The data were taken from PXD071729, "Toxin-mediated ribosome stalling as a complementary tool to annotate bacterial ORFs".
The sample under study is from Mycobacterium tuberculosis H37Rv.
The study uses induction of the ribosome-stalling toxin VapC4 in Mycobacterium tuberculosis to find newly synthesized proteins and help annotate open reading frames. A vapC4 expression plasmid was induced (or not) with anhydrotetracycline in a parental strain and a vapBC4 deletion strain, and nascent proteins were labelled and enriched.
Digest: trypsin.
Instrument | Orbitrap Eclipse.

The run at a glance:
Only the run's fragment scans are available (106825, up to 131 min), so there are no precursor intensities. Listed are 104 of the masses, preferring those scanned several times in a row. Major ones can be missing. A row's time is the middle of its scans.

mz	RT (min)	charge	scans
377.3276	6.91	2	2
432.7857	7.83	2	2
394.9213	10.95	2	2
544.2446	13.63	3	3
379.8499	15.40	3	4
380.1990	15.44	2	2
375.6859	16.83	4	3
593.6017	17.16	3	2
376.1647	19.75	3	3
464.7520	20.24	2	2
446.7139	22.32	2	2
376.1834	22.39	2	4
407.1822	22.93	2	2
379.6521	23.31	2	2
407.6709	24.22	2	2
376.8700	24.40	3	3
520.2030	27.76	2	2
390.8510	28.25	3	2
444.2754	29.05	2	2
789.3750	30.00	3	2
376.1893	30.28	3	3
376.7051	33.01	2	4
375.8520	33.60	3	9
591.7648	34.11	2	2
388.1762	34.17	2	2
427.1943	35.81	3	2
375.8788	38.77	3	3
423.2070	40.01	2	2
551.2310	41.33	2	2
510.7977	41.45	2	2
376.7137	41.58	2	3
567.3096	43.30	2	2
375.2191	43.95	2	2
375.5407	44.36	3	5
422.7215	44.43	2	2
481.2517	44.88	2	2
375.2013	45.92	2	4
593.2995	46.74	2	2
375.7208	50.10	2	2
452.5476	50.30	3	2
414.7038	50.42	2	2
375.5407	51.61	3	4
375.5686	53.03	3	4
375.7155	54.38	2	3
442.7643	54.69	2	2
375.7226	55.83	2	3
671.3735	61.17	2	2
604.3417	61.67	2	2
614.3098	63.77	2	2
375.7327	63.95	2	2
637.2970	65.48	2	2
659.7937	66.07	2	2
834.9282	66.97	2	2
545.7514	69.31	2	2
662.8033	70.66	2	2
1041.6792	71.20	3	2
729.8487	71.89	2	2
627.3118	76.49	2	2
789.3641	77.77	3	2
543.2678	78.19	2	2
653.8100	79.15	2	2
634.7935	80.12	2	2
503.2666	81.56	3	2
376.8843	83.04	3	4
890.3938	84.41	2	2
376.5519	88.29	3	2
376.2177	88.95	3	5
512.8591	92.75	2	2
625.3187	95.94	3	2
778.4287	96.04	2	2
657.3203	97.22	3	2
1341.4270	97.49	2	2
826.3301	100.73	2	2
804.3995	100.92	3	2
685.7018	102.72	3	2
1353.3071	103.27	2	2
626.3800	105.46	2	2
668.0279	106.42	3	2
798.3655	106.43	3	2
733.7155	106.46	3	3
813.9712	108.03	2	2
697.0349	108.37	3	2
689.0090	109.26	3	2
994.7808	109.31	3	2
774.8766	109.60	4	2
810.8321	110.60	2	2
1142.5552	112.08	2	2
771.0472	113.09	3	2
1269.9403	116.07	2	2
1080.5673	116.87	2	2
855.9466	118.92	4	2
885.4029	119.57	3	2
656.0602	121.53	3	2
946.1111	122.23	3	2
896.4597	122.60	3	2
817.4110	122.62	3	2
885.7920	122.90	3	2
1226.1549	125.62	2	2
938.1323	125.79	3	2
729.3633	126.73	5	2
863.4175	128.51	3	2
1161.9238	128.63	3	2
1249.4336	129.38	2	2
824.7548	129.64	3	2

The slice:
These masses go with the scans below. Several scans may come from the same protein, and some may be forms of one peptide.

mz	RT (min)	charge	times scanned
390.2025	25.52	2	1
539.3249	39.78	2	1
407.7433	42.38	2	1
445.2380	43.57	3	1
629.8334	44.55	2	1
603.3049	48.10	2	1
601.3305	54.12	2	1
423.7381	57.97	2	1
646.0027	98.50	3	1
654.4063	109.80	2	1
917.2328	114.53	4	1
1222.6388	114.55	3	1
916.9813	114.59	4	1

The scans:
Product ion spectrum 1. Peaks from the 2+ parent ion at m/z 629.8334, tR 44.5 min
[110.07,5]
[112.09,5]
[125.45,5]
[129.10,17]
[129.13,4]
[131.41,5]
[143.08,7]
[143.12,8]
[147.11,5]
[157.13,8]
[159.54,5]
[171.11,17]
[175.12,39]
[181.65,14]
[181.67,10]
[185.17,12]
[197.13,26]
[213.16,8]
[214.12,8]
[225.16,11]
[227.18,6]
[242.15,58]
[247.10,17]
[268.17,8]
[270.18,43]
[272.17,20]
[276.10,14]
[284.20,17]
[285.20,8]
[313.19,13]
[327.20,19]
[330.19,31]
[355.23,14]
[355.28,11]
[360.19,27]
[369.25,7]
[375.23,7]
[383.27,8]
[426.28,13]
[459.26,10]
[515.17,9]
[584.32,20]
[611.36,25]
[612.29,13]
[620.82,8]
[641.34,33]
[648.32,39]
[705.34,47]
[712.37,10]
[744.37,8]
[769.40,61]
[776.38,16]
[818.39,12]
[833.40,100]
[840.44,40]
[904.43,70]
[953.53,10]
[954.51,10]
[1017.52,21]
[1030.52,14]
Likeliest peptide: AAVLAGAGPAAM[Oxidation]SR - almost certain, 99%
From: Uncharacterized HTH-type transcriptional regulator Rv2282c (Rv2282c, P9WMF3)
Labelled peaks: 175.12 y1; 648.32 y6; 705.34 y7; 776.38 y8; 833.40 y9; 904.43 y10; 1017.52 y11; 143.08 b2; 242.15 b3; 355.23 b4; 426.28 b5; 611.36 b8; 584.32 y6-64; 641.34 y7-64; 712.37 y8-64; 769.40 y9-64; 840.44 y10-64; 620.82 prec-18^2; 143.12 int(AV-28); 171.11 int(AV); 185.17 int(VL-28); 213.16 int(VL); 284.20 int(AVL); 313.19 int(LAGA); 112.09 immonium R-17

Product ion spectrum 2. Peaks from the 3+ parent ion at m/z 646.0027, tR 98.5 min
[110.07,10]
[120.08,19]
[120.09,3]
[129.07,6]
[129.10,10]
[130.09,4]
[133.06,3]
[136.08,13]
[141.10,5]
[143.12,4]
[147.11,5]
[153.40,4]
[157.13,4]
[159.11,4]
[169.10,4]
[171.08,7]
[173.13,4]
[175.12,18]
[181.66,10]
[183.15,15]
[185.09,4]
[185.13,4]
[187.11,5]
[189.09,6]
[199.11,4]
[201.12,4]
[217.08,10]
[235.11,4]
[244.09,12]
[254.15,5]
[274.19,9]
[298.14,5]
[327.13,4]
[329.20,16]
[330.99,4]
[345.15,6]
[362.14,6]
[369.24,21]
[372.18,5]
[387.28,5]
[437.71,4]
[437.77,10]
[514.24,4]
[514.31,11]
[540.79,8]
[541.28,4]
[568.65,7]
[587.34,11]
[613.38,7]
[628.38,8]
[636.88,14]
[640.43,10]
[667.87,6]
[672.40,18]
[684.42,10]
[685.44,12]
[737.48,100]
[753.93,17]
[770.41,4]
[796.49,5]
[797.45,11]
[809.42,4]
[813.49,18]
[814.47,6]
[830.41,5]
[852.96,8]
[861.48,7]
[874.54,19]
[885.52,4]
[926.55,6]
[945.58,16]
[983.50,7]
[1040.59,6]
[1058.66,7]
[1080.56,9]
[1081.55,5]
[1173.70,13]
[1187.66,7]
Likeliest peptide: VSDQTAFFNLEAVGKPGR - almost certain, 99%
From: Phosphate import ATP-binding protein PstB 1 (pstB1, P9WQL1)
Labelled peaks: 175.12 y1; 329.20 y3; 514.31 y5; 613.38 y6; 684.42 y7; 926.55 y9; 1040.59 y10; 1187.66 y11; 667.87 y12^2; 187.11 b2; 169.10 b2-18; 159.11 a2; 120.08 immonium F
Another precursor seems to contribute: TDQSYAVDIAHPPAALLR [z=3] - 217.08 b2; 737.48 y7; 874.54 y8; 945.58 y9; 1058.66 y10

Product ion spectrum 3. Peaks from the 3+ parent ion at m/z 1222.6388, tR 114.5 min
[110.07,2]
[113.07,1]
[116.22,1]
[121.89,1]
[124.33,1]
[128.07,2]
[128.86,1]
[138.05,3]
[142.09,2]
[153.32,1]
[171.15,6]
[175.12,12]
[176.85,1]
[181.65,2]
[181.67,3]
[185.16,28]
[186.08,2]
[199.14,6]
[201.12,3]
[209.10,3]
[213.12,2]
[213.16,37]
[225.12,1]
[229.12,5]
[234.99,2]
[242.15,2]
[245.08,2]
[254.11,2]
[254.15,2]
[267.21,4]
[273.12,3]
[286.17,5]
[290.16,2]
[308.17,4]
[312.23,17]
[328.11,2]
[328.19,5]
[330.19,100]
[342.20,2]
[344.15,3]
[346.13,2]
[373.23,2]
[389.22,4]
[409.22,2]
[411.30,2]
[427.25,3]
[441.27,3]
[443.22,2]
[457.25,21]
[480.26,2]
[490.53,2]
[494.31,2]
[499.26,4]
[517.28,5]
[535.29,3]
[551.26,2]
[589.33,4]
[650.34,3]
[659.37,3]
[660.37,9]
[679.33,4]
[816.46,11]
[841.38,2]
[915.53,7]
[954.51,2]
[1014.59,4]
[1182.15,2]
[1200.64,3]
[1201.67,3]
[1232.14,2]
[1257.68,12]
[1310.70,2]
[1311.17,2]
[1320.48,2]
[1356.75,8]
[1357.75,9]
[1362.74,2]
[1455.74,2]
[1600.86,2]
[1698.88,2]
Likeliest peptide: VLVVEDTSTTGN[Deamidated]SALTAVHAVQDVGGEVVGVATVVDR - about even, 40%; alternatively VLVVEDTSTTGNSALTAVHAVQ[Deamidated]DVGGEVVGVATVVDR - less likely, 25%; alternatively VLVVEDTSTTGNSALTAVHAVQDVGGEVVGVATVVDR as its M+1 isotope - less likely, 20%; alternatively anything else - less likely, 15%
From: Orotate phosphoribosyltransferase (pyrE, P9WHK9)
Labelled peaks (best match): 175.12 y1; 389.22 y3; 589.33 y5; 660.37 y6; 816.46 y8; 915.53 y9; 1014.59 y10; 1257.68 y13; 1356.75 y14; 1698.88 y17; 1311.17 y27^2; 1455.74 y30^2; 213.16 b2; 312.23 b3; 411.30 b4; 273.12 y2-17; 286.17 y5-18^2; 185.16 a2; 308.17 int(AVH); 328.11 int(EDT-18); 328.19 int(VVE); 344.15 int(VED); 346.13 int(EDT); 409.22 int(TAVH); 441.27 int(LVVE); 443.22 int(VVED); 110.07 immonium H; 1357.75 y14 M+1

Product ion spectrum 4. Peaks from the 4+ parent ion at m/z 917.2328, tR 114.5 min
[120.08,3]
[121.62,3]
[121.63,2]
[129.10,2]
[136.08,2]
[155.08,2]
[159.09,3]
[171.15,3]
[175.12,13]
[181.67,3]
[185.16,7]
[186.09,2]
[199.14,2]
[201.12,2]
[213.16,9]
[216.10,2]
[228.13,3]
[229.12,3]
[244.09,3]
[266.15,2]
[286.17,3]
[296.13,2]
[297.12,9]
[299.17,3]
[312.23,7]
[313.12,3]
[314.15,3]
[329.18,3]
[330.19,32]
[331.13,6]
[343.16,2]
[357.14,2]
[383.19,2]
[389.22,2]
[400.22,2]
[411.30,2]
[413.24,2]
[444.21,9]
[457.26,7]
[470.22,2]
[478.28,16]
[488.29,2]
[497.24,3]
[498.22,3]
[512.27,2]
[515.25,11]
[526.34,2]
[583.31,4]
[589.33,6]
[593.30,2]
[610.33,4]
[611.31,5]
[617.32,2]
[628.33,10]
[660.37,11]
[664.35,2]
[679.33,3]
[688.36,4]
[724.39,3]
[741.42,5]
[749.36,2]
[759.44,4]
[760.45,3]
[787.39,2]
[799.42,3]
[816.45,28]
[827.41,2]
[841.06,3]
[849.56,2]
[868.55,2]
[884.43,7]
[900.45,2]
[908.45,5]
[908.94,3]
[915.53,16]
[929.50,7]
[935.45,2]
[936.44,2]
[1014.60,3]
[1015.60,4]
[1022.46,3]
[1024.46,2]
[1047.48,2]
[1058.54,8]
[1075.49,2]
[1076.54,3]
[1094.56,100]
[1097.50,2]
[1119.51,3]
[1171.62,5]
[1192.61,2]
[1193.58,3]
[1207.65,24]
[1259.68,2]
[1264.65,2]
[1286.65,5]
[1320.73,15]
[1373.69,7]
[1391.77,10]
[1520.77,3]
Likeliest peptide: VLVVEDTSTTGNSALTAVHAVQDVGGEVVGVATVVDR as its M+1 isotope - highly likely, 90%
From: Orotate phosphoribosyltransferase (pyrE, P9WHK9)
Labelled peaks: 175.12 y1; 389.22 y3; 488.29 y4; 589.33 y5; 660.37 y6; 759.44 y7; 816.45 y8; 915.53 y9; 1014.60 y10; 213.16 b2; 312.23 b3; 411.30 b4; 400.22 y8-17^2; 185.16 a2; 228.13 int(GVA); 244.09 int(GGE); 299.17 int(AVQ); 329.18 int(GVAT); 343.16 int(VQD); 1015.60 y10 M+1

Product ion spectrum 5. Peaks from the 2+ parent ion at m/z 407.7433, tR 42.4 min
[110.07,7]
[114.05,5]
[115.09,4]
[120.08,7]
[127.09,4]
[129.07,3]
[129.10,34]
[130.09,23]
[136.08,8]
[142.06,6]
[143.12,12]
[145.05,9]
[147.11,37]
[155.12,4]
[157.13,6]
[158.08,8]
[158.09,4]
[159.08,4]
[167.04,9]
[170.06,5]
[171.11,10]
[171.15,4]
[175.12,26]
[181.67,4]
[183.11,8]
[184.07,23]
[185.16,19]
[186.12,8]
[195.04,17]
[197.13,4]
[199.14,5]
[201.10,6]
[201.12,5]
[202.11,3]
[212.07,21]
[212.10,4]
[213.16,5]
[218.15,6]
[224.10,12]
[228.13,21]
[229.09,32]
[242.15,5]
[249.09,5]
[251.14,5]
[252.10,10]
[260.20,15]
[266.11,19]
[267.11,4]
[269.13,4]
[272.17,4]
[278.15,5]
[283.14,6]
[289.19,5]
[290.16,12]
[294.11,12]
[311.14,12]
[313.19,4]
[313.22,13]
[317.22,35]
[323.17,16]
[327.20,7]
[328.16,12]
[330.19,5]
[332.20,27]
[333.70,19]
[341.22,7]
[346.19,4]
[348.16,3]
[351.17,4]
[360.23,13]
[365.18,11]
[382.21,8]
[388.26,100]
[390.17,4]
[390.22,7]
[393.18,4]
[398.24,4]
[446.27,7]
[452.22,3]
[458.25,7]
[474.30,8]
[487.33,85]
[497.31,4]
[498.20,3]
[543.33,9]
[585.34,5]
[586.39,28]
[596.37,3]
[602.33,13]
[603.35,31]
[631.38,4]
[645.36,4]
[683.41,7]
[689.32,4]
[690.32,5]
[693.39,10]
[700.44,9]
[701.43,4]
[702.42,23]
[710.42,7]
Likeliest peptide: NNVVAGLK - almost certain, 99%
From: Phosphate import ATP-binding protein PstB 1 (pstB1, P9WQL1)
Labelled peaks: 147.11 y1; 260.20 y2; 317.22 y3; 388.26 y4; 487.33 y5; 586.39 y6; 700.44 y7; 229.09 b2; 328.16 b3; 129.10 y1-18; 130.09 y1-17; 683.41 y7-17; 212.07 b2-17; 311.14 b3-17; 201.10 a2; 228.13 int(VAG); 242.15 int(AGL); 313.19 int(NVV); 327.20 int(VVAG); 341.22 int(VAGL)

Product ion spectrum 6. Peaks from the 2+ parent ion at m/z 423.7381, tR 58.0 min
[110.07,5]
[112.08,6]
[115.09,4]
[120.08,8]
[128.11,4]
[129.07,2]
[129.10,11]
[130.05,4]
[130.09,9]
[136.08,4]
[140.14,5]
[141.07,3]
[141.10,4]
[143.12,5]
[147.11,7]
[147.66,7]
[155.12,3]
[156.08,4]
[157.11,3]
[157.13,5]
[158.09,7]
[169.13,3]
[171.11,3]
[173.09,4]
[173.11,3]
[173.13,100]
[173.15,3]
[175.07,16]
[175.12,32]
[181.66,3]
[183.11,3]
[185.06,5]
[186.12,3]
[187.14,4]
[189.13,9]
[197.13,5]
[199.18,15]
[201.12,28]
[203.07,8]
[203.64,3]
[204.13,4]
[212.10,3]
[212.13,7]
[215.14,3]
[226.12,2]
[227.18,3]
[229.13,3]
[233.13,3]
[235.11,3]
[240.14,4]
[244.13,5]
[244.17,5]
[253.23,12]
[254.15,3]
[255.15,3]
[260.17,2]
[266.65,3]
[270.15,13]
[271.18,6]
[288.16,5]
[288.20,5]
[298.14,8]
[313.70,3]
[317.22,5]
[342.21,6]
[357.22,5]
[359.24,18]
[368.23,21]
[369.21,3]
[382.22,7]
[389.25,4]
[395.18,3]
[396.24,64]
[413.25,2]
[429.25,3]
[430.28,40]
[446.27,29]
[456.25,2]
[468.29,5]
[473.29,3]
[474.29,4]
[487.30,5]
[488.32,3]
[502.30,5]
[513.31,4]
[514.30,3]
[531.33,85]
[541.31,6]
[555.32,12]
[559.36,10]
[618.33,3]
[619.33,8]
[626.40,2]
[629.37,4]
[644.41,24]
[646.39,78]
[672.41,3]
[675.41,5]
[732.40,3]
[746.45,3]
Likeliest peptide: DSLTAALR - almost certain, 99%
From: Uncharacterized HTH-type transcriptional regulator Rv2282c (Rv2282c, P9WMF3)
Labelled peaks: 175.12 y1; 288.20 y2; 359.24 y3; 430.28 y4; 531.33 y5; 644.41 y6; 203.07 b2; 157.11 y1-18; 158.09 y1-17; 271.18 y2-17; 342.21 y3-17; 413.25 y4-17; 513.31 y5-18; 514.30 y5-17; 626.40 y6-18; 313.70 y6-18^2; 357.22 y7-18^2; 185.06 b2-18; 298.14 b3-18; 175.07 a2; 288.16 a3; 226.12 int(TAA-18); 244.13 int(TAA)

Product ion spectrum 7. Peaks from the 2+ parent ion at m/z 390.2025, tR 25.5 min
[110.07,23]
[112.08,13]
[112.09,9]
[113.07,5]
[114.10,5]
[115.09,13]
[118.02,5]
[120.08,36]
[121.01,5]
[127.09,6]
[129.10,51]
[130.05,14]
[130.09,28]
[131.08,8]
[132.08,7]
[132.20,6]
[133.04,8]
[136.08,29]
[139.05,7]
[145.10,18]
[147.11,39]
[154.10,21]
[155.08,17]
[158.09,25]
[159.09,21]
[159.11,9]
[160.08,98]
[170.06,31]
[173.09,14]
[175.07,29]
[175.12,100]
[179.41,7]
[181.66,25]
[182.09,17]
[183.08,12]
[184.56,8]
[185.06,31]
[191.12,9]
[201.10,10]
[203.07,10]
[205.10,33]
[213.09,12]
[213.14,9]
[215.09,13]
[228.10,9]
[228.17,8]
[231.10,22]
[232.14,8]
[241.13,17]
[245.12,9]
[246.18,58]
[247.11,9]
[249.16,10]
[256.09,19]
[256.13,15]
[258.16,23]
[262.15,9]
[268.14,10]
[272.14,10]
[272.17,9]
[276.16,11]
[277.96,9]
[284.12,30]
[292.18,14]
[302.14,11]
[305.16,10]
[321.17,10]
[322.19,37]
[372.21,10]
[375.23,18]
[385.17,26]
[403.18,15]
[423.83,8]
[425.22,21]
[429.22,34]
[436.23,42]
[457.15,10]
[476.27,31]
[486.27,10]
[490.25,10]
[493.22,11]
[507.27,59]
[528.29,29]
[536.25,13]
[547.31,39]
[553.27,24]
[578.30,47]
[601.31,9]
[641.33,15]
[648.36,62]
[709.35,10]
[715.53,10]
Likeliest peptide: MTATEVK - almost certain, 99%
From: Antitoxin VapB22 (vapB22, P71622)
Labelled peaks: 147.11 y1; 246.18 y2; 375.23 y3; 476.27 y4; 547.31 y5; 648.36 y6; 129.10 y1-18; 130.09 y1-17; 228.17 y2-18; 215.09 b2-18; 205.10 a2

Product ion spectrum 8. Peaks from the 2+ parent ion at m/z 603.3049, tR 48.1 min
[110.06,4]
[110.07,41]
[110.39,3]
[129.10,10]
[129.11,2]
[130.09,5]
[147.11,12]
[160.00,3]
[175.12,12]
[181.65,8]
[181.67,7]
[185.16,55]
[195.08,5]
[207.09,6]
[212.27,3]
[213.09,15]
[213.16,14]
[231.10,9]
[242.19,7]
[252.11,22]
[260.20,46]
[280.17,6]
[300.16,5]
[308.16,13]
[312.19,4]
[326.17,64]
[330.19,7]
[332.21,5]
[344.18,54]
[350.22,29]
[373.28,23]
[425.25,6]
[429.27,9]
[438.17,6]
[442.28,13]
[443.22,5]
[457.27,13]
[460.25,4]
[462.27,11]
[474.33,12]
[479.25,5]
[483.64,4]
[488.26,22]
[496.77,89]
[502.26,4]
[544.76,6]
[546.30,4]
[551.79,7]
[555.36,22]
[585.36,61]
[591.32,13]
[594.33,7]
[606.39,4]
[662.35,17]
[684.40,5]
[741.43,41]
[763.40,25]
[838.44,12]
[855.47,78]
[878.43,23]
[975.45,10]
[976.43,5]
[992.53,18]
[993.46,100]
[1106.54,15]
Likeliest peptide: VLDDTAESSLR - almost certain, 99%
From: Phosphate import ATP-binding protein PstB 1 (pstB1, P9WQL1)
Labelled peaks: 175.12 y1; 462.27 y4; 591.32 y5; 662.35 y6; 763.40 y7; 878.43 y8; 993.46 y9; 1106.54 y10; 213.16 b2; 443.22 b4; 975.45 y9-18; 976.43 y9-17; 544.76 y10-18^2; 185.16 a2
Another precursor seems to contribute: LVHNGELPAVR [z=2] - 350.22 b3; 442.28 y4; 555.36 y5; 741.43 y7; 855.47 y8; 992.53 y9

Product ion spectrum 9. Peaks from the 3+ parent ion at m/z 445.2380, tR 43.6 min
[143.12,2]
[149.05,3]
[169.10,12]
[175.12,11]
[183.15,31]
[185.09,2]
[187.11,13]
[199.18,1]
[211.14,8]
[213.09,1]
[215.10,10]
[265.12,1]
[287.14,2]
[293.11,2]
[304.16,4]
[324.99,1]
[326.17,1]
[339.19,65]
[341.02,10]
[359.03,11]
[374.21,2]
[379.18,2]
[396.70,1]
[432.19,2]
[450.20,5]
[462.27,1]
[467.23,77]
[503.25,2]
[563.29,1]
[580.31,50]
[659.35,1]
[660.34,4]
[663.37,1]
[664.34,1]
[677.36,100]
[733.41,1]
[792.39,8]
Likeliest peptide: KVLDDTAESSLR - about even, 60%; alternatively anything else - about even, 40%
From: Phosphate import ATP-binding protein PstB 1 (pstB1, P9WQL1), if the peptide is right
Labelled peaks: 175.12 y1; 462.27 y4; 211.14 b2-17
Another precursor seems to contribute: VDPIYER [z=2] - 215.10 b2; 304.16 y2; 467.23 y3; 580.31 y4; 677.36 y5; 792.39 y6

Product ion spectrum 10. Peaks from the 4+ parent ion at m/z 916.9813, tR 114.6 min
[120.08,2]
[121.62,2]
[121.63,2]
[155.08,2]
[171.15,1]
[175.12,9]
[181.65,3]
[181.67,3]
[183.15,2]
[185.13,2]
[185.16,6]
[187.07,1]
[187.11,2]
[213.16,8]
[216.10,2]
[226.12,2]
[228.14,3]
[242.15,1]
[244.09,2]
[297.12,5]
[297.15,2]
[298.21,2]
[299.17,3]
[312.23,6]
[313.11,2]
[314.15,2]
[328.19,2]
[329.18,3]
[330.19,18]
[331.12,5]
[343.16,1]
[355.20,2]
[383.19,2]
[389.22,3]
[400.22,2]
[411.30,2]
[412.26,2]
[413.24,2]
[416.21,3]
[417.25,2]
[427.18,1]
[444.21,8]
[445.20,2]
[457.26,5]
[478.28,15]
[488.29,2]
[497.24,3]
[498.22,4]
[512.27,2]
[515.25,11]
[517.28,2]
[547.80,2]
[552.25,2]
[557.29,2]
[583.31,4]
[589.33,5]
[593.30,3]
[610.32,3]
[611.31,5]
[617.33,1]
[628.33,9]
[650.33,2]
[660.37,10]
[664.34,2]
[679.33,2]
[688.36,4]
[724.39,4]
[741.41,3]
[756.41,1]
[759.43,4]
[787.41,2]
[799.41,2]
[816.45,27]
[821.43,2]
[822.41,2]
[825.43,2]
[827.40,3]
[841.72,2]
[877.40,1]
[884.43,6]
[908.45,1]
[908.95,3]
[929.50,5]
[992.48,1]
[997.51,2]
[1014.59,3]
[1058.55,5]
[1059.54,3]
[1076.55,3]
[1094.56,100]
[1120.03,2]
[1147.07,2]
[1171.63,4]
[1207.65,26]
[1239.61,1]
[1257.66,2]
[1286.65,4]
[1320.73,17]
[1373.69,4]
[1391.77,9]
Likeliest peptide: VLVVEDTSTTGNSALTAVHAVQDVGGEVVGVATVVDR - highly likely, 90%
From: Orotate phosphoribosyltransferase (pyrE, P9WHK9)
Labelled peaks: 175.12 y1; 389.22 y3; 488.29 y4; 589.33 y5; 660.37 y6; 759.43 y7; 816.45 y8; 1014.59 y10; 1257.66 y13; 213.16 b2; 312.23 b3; 411.30 b4; 756.41 b7; 741.41 y7-18; 400.22 y8-17^2; 825.43 b8-18; 185.16 a2

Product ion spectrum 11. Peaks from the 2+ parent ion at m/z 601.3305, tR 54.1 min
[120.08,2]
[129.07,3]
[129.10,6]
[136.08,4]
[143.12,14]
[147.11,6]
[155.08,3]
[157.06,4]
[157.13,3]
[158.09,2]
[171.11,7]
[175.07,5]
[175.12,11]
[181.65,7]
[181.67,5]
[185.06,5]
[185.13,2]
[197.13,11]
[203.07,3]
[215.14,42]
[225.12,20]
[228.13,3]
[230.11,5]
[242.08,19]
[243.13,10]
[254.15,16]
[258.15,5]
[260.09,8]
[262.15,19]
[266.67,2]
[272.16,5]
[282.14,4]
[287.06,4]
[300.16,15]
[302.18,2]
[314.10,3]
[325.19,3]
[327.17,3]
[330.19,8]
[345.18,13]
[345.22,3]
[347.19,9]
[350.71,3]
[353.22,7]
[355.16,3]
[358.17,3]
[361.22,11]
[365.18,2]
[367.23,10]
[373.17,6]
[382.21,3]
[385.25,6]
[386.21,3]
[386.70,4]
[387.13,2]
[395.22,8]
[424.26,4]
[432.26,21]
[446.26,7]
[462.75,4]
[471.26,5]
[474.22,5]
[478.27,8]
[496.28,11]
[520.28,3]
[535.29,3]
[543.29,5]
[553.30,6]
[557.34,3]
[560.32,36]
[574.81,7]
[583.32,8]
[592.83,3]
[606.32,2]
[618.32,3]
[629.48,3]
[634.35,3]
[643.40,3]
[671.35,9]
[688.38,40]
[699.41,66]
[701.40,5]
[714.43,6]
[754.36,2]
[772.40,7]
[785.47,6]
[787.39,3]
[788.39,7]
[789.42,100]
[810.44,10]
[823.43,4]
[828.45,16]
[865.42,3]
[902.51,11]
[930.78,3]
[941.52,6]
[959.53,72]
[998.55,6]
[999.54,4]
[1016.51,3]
Likeliest peptide: ELGLTQQAVSR - almost certain, 99%
From: Uncharacterized HTH-type transcriptional regulator Rv2282c (Rv2282c, P9WMF3)
Labelled peaks: 175.12 y1; 262.15 y2; 361.22 y3; 432.26 y4; 560.32 y5; 688.38 y6; 789.42 y7; 395.22 y7^2; 902.51 y8; 959.53 y9; 243.13 b2; 300.16 b3; 158.09 y1-17; 543.29 y5-17; 671.35 y6-17; 772.40 y7-17; 386.21 y7-18^2; 386.70 y7-17^2; 941.52 y9-18; 471.26 y9-18^2; 225.12 b2-18; 282.14 b3-18; 496.28 b5-18; 823.43 b8-18; 215.14 a2; 272.16 a3; 143.12 int(LG-28); 171.11 int(LG); 230.11 int(TQ); 258.15 int(AVS); 358.17 int(TQQ); 385.25 int(LGLT)

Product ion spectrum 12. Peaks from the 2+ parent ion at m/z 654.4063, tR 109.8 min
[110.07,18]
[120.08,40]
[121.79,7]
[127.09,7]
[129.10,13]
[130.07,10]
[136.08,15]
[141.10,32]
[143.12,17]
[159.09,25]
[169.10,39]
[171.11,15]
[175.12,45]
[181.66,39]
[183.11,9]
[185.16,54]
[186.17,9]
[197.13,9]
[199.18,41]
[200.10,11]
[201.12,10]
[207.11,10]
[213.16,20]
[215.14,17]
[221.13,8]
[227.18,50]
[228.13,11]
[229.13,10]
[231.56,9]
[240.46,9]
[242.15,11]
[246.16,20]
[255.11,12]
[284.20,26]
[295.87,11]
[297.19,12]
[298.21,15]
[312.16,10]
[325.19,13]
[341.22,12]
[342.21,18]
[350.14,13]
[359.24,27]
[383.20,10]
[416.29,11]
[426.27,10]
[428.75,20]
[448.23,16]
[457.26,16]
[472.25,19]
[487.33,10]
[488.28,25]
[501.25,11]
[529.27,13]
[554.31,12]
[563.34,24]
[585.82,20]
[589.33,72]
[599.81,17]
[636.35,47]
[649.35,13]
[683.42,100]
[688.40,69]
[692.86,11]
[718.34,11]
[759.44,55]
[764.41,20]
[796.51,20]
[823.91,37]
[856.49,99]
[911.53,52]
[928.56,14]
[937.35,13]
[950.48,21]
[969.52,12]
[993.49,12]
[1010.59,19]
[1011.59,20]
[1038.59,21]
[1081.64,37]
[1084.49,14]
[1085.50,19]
Likeliest peptide: LLAVDIPALNLR - almost certain, 99%
From: Uncharacterized HTH-type transcriptional regulator Rv2282c (Rv2282c, P9WMF3)
Labelled peaks: 175.12 y1; 683.42 y6; 342.21 y6^2; 796.51 y7; 911.53 y8; 1081.64 y10; 227.18 b2; 298.21 b3; 199.18 a2; 284.20 int(LAV); 341.22 int(LNL)

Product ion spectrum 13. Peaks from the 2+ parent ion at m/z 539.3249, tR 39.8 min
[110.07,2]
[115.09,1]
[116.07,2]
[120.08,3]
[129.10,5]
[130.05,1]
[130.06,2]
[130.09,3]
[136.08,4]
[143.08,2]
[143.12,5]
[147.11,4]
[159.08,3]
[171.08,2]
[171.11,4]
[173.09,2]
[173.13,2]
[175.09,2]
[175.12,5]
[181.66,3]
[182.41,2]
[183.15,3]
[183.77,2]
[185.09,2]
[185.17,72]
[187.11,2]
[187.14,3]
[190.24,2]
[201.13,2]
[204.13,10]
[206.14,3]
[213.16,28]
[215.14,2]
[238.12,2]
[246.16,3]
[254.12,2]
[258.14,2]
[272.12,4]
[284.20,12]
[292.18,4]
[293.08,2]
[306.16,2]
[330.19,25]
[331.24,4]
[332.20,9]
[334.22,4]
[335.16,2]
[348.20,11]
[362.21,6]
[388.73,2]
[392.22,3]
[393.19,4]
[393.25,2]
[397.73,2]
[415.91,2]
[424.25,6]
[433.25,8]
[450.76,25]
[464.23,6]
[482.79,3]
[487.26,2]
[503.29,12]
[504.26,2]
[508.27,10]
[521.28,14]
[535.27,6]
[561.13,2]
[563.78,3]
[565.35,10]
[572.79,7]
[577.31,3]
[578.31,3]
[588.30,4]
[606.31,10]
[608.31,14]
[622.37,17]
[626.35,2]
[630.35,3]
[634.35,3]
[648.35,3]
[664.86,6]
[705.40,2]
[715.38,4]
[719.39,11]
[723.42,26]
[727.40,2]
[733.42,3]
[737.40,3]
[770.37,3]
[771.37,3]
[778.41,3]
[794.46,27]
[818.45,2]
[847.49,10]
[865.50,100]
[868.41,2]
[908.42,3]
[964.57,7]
Likeliest peptide: LVAATGPHALK - almost certain, 99%
From: Antitoxin VapB22 (vapB22, P71622)
Labelled peaks: 147.11 y1; 331.24 y3; 565.35 y5; 622.37 y6; 723.42 y7; 362.21 y7^2; 794.46 y8; 397.73 y8^2; 865.50 y9; 433.25 y9^2; 964.57 y10; 482.79 y10^2; 213.16 b2; 284.20 b3; 818.45 b9; 129.10 y1-18; 130.09 y1-17; 705.40 y7-18; 388.73 y8-18^2; 847.49 y9-18; 424.25 y9-18^2; 185.17 a2; 115.09 int(AA-28); 143.08 int(AA); 143.12 int(VA-28); 159.08 int(TG); 171.11 int(VA); 173.09 int(AT); 306.16 int(PHA); 393.19 int(TGPH); 110.07 immonium H

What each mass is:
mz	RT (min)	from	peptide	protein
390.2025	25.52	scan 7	MTATEVK	vapB22
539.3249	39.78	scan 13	LVAATGPHALK	vapB22
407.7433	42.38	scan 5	NNVVAGLK	pstB1
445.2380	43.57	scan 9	KVLDDTAESSLR (uncertain)	pstB1, if the peptide is right
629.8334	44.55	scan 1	AAVLAGAGPAAM[Oxidation]SR	Rv2282c
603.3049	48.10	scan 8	VLDDTAESSLR	pstB1
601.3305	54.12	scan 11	ELGLTQQAVSR	Rv2282c
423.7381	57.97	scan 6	DSLTAALR	Rv2282c
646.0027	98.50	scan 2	VSDQTAFFNLEAVGKPGR	pstB1
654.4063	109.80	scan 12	LLAVDIPALNLR	Rv2282c
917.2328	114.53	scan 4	VLVVEDTSTTGNSALTAVHAVQDVGGEVVGVATVVDR as its M+1 isotope	pyrE
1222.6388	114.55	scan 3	VLVVEDTSTTGN[Deamidated]SALTAVHAVQDVGGEVVGVATVVDR (modification uncertain)	pyrE
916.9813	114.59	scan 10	VLVVEDTSTTGNSALTAVHAVQDVGGEVVGVATVVDR	pyrE

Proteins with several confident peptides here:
- Scans 1, 6, 11 and 12: 4 peptides of Uncharacterized HTH-type transcriptional regulator Rv2282c (Rv2282c, P9WMF3). These scans cover residues 31-41, 215-222, 246-259 and 271-282 of its 312 residues.
- Scans 2, 5 and 8: 3 peptides of Phosphate import ATP-binding protein PstB 1 (pstB1, P9WQL1). These scans cover residues 104-111, 120-130 and 213-230 of its 258 residues. Scan 9 may belong here too.
- Scans 7 and 13: 2 peptides of Antitoxin VapB22 (vapB22, P71622). These scans cover residues 1-7 and 35-45 of its 71 residues.